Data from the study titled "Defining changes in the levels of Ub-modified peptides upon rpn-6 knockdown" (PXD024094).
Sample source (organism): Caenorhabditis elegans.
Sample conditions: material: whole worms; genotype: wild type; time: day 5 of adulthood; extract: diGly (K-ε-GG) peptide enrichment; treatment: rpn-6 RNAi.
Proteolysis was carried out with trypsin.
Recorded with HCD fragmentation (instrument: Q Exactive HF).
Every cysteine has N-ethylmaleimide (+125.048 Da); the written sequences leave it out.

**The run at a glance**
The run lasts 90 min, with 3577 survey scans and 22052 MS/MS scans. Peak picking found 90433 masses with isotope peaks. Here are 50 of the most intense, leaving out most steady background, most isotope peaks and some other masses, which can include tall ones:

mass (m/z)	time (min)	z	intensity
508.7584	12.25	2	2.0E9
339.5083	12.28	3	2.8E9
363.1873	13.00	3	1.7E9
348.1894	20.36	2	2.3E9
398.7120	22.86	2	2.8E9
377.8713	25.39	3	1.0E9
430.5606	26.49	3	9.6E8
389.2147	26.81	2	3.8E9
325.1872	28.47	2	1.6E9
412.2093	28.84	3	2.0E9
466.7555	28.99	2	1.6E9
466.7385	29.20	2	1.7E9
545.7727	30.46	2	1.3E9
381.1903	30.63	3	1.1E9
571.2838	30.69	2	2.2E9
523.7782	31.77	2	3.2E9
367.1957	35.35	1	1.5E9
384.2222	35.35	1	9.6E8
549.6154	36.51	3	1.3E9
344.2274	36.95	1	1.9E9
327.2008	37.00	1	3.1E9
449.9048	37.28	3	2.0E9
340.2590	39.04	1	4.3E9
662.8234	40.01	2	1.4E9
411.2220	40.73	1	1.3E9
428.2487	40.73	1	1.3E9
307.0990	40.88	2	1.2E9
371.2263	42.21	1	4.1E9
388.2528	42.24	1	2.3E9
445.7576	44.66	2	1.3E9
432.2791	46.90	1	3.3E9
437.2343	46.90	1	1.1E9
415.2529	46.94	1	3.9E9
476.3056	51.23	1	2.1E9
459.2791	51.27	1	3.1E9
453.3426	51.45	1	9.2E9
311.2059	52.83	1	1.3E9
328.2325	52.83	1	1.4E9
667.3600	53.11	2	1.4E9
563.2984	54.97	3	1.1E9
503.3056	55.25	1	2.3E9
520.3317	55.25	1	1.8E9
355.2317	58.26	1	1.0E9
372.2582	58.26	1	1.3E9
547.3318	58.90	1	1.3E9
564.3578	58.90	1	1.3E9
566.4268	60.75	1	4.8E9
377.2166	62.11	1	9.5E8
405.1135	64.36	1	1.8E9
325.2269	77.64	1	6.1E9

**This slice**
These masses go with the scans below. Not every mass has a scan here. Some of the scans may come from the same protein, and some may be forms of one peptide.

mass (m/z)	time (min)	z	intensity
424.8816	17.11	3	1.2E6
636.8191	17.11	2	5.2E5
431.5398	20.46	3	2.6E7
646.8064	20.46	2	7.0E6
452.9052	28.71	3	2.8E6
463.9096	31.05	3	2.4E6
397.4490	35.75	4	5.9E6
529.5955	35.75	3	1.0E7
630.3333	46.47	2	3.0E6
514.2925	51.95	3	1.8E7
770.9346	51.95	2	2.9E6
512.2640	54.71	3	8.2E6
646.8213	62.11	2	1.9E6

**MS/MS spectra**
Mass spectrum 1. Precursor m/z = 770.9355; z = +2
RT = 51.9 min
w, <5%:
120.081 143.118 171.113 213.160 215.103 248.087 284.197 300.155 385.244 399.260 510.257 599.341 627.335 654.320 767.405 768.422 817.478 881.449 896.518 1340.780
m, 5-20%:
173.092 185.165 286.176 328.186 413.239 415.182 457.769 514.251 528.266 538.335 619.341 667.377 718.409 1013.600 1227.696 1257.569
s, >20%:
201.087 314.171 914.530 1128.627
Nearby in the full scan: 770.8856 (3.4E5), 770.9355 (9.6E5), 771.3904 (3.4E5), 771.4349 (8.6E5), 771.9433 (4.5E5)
Peak annotations: 619.341 is y4; 718.409 is y5; 817.478 is y6; 914.530 is y7; 457.769 is y7++; 1013.600 is y8; 1128.627 is y9; 1227.696 is y10; 1340.780 is y11; 201.087 is b2; 314.171 is b3; 413.239 is b4; 528.266 is b5; 627.335 is b6; 896.518 is y7-H2O; 510.257 is b5-H2O; 173.092 is a2; 286.176 is a3; 385.244 is a4; 599.341 is a6; 185.165 is internal-IV-CO; 213.160 is internal-IV; 215.103 is internal-VD; 328.186 is internal-IVD; 538.335 is internal-PVVK(gg); 667.377 is internal-PVVK(gg)E; 768.422 is internal-PVVK(gg)ET
Match: AEIVDVPVVK(gg)ETK - 0.80 or AEIVDVPVVKETK(gg) - 0.15

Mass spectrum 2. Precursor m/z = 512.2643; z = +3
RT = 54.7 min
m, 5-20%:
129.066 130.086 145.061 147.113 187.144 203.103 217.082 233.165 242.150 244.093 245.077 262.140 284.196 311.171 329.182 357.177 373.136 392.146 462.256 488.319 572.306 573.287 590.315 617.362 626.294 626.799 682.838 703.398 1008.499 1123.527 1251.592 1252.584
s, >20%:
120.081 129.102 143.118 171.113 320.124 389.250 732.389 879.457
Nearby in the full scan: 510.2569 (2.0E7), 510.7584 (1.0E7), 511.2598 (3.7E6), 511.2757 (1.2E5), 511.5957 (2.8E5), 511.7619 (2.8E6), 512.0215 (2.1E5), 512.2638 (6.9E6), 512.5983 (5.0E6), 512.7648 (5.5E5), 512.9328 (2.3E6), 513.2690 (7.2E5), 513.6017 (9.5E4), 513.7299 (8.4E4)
Peak annotations: 147.113 is y1; 389.250 is y2; 488.319 is y3; 617.362 is y4; 732.389 is y5; 879.457 is y6; 1008.499 is y7; 1123.527 is y8; 1251.592 is y10; 626.294 is y10++; 682.838 is y11++; 171.113 is b2; 284.196 is b3; 129.102 is y1-H2O; 130.086 is y1-NH3; 143.118 is a2; 129.066 is internal-GA; 217.082 is internal-DE-CO; 242.150 is internal-IGA; 244.093 is internal-GAD; 245.077 is internal-DE; 357.177 is internal-IGAD; 373.136 is internal-GADE; 392.146 is internal-DEF; 120.081 is immonium F; 626.799 is y10++ M+1; 1252.584 is y10 M+1
Match: GLIGADEFDEVK(gg)K - 0.99

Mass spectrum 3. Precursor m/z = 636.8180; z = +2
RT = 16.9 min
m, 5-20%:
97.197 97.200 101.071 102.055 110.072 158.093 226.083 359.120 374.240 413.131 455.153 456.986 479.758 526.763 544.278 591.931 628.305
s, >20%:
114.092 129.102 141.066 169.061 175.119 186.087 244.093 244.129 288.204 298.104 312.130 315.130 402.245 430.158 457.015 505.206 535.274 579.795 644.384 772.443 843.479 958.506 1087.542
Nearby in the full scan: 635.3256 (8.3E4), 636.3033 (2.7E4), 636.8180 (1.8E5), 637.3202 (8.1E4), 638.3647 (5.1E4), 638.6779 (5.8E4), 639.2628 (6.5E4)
Peak annotations: 175.119 is y1; 288.204 is y2; 402.245 is y3; 644.384 is y4; 772.443 is y5; 843.479 is y6; 958.506 is y7; 479.758 is y7++; 1087.542 is y8; 544.278 is y8++; 186.087 is b2; 315.130 is b3; 430.158 is b4; 535.274 is y8-H2O++; 169.061 is b2-NH3; 298.104 is b3-NH3; 413.131 is b4-NH3; 158.093 is a2; 628.305 is prec-NH3++; 226.083 is internal-NE-H2O; 244.093 is internal-NE; 359.120 is internal-NED; 101.071 is immonium Q; 102.055 is immonium E
Match: ANEDAQK(gg)NIR - 0.99

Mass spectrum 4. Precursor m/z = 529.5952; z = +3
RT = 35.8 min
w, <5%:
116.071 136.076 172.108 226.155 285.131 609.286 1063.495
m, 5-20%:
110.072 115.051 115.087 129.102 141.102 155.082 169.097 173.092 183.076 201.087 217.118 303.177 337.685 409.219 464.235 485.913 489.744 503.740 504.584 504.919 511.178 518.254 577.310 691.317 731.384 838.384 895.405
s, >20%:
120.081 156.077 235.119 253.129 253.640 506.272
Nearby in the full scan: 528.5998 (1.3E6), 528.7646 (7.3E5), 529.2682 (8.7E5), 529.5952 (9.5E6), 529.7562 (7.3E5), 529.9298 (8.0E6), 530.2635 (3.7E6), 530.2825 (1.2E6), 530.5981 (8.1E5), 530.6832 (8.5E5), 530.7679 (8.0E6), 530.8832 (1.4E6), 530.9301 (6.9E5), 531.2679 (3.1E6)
Peak annotations: 156.077 is y1; 253.129 is y2; 409.219 is y4; 506.272 is y5; 253.640 is y5++; 577.310 is y6; 337.685 is y7++; 731.384 is y8; 201.087 is b2; 235.119 is y2-H2O; 183.076 is b2-H2O; 691.317 is b5-H2O; 838.384 is b6-H2O; 895.405 is b7-H2O; 1063.495 is b9-H2O; 609.286 is b11-H2O++; 173.092 is a2; 141.102 is internal-PA-CO; 155.082 is internal-GP; 169.097 is internal-PA; 110.072 is immonium H; 120.081 is immonium F
Match: EAEK(gg)HFGPAPGVPH - 0.99

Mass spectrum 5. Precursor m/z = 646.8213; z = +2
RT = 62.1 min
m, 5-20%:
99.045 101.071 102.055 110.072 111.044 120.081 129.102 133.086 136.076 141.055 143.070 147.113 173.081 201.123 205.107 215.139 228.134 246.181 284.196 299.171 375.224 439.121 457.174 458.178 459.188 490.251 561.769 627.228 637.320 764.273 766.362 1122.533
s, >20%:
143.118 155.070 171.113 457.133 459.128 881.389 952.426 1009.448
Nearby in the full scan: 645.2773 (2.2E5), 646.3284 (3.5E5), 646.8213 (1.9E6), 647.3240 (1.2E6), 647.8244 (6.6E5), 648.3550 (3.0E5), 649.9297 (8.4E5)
Against scan 2, this peptide measures about 242.14 Da lighter. Shared peaks include that scan's b2, b3 and y1. Moved by the same mass: scan 2's y3 to 246.181 (y2 here), y4 to 375.224 (y3 here), y5 to 490.251 (y4 here), y6 to 637.320 (y5 here), y7 to 766.362 (y6 here).
Peak annotations: 147.113 is y1; 246.181 is y2; 375.224 is y3; 490.251 is y4; 637.320 is y5; 766.362 is y6; 881.389 is y7; 952.426 is y8; 1009.448 is y9; 1122.533 is y10; 561.769 is y10++; 171.113 is b2; 284.196 is b3; 129.102 is y1-H2O; 143.118 is a2; 102.055 is immonium E; 120.081 is immonium F
Match: GLIGADEFDEVK - 0.99

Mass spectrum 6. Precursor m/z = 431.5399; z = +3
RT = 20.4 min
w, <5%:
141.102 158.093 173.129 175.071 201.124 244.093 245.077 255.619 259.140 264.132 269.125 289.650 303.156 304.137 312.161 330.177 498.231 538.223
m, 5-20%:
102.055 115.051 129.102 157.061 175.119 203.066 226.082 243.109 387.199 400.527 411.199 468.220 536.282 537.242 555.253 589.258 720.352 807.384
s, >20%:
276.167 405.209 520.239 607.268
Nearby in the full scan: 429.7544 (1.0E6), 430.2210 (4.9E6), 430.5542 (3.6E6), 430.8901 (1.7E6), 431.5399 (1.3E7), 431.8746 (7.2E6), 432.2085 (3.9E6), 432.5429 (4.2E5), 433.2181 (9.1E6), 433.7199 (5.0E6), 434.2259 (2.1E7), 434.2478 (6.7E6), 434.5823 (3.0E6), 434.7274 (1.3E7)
Peak annotations: 175.119 is y1; 276.167 is y2; 405.209 is y3; 520.239 is y4; 607.268 is y5; 304.137 is y5++; 720.352 is y6; 807.384 is y7; 244.093 is b2; 158.093 is y1-NH3; 259.140 is y2-NH3; 387.199 is y3-H2O; 589.258 is y5-H2O; 226.082 is b2-H2O; 468.220 is b3-H2O; 555.253 is b4-H2O; 102.055 is a1; 173.129 is internal-SL-CO; 175.071 is internal-SD-CO; 201.124 is internal-SL; 203.066 is internal-SD; 245.077 is internal-DE; 330.177 is internal-K(gg)S
Match: ENK(gg)SLSDETR - 0.99

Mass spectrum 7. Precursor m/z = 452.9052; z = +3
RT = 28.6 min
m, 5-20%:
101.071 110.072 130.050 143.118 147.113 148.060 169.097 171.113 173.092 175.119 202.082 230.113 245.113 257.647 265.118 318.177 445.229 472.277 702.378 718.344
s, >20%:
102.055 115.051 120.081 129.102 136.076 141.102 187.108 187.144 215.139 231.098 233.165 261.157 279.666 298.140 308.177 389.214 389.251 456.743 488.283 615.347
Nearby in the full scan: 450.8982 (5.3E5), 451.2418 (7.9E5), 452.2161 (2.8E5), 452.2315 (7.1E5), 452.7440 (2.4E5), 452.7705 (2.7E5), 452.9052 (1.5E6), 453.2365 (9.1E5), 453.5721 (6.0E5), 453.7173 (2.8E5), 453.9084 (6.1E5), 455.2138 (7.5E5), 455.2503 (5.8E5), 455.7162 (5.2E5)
Peak annotations: 147.113 is y1; 389.251 is y2; 615.347 is y4; 308.177 is y4++; 456.743 is y7++; 215.139 is b2; 445.229 is b4; 129.102 is y1-H2O; 187.144 is a2; 298.140 is internal-PAE; 102.055 is immonium E
Match: TIETPAEPEK(gg)K - 0.90 or TIETPAEPEKK(gg) - 0.05

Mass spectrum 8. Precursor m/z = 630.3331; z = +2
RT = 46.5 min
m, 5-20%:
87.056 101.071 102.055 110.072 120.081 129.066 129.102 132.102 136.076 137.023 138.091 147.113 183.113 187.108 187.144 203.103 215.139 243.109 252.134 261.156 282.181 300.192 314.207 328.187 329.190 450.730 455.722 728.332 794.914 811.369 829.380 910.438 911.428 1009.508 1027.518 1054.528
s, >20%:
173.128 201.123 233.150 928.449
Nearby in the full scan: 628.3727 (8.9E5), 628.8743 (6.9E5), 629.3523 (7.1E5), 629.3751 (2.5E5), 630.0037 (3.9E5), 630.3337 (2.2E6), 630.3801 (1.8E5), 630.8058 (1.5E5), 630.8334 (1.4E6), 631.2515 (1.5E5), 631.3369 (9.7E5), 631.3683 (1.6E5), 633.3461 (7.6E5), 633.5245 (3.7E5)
Peak annotations: 132.102 is y1; 233.150 is y2; 129.066 is b2; 243.109 is b3; 728.332 is b6; 829.380 is b7; 928.449 is b8; 1027.518 is b9; 215.139 is y2-H2O; 314.207 is y3-H2O; 811.369 is b7-H2O; 910.438 is b8-H2O; 911.428 is b8-NH3; 455.722 is b8-H2O++; 1009.508 is b9-H2O; 101.071 is a2; 173.128 is internal-TV-CO; 183.113 is internal-TV-H2O; 201.123 is internal-TV; 282.181 is internal-TVV-H2O; 300.192 is internal-TVV; 87.056 is immonium N; 102.055 is immonium E
Match: AGNENK(gg)TVVTL - 0.99

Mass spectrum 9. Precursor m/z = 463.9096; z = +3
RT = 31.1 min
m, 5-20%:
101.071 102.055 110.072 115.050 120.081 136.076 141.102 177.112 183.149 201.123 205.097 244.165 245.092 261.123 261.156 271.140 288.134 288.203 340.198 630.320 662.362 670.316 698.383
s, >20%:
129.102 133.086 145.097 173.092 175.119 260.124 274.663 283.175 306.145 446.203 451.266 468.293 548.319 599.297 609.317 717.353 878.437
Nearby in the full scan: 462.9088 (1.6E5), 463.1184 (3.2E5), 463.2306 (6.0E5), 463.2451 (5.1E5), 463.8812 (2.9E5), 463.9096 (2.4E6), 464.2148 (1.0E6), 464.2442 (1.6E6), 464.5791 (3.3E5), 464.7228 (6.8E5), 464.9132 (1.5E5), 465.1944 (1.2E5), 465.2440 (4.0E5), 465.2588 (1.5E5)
Peak annotations: 175.119 is y1; 288.203 is y2; 451.266 is y3; 548.319 is y4; 274.663 is y4++; 662.362 is y5; 878.437 is y7; 609.317 is y9++; 173.092 is b2; 599.297 is b10-H2O++; 145.097 is a2; 261.123 is internal-PY; 340.198 is internal-PK(gg); 670.316 is internal-PK(gg)SEN; 102.055 is immonium E; 136.076 is immonium Y
Match: TAPK(gg)SENPYLR - 0.95

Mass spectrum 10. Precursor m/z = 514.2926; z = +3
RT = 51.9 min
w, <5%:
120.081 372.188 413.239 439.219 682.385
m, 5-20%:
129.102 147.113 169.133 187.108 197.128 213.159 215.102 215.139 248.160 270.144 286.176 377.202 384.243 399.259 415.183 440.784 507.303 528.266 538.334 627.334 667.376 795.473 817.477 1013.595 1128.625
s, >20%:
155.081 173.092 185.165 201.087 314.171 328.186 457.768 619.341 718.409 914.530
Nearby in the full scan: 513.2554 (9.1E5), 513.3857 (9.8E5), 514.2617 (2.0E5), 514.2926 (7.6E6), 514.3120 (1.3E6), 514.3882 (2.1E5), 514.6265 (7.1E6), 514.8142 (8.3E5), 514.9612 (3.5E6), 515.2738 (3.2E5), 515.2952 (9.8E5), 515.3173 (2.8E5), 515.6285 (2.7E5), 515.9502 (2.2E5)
Peak annotations: 147.113 is y1; 248.160 is y2; 377.202 is y3; 619.341 is y4; 718.409 is y5; 817.477 is y6; 914.530 is y7; 457.768 is y7++; 1013.595 is y8; 507.303 is y8++; 1128.625 is y9; 201.087 is b2; 314.171 is b3; 413.239 is b4; 528.266 is b5; 627.334 is b6; 129.102 is y1-H2O; 173.092 is a2; 286.176 is a3; 169.133 is internal-VP-CO; 185.165 is internal-IV-CO; 187.108 is internal-VD-CO; 197.128 is internal-VP; 213.159 is internal-IV; 215.102 is internal-VD; 328.186 is internal-IVD; 372.188 is internal-K(gg)E; 538.334 is internal-PVVK(gg); 667.376 is internal-PVVK(gg)E
Match: AEIVDVPVVK(gg)ETK - 0.99

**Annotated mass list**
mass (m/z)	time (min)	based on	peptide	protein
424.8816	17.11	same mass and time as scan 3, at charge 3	ANEDAQK(gg)NIR	myo-2
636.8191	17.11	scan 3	ANEDAQK(gg)NIR	myo-2
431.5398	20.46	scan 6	ENK(gg)SLSDETR	myo-2
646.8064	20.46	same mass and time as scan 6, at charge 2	ENK(gg)SLSDETR	myo-2
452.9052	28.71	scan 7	TIETPAEPEK(gg)K (site uncertain)	frm-1
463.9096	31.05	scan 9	TAPK(gg)SENPYLR	rpl-18
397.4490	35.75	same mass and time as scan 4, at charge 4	EAEK(gg)HFGPAPGVPH	rpl-18
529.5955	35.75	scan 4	EAEK(gg)HFGPAPGVPH	rpl-18
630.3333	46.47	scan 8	AGNENK(gg)TVVTL	rpl-18
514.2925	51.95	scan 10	AEIVDVPVVK(gg)ETK	frm-1
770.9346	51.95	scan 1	AEIVDVPVVK(gg)ETK (site uncertain)	frm-1
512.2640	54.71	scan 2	GLIGADEFDEVK(gg)K	myo-2
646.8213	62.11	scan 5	GLIGADEFDEVK	myo-2

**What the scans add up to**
- Scans 1, 7 and 10: 2 peptides of Moesin/ezrin/radixin homolog 1 (frm-1, G5EEG8). These scans cover residues 1187-1199 and 1675-1685 of its 4648 residues.
- Scans 2, 3, 5 and 6: 4 peptides of Myosin-2 (myo-2, P12845). These scans cover residues 1395-1407, 1517-1526 and 1651-1660 of its 1947 residues.
- Scans 4, 8 and 9: 3 peptides of Large ribosomal subunit protein eL18 (rpl-18, O45946). These scans cover residues 16-26, 73-83 and 147-160 of its 188 residues.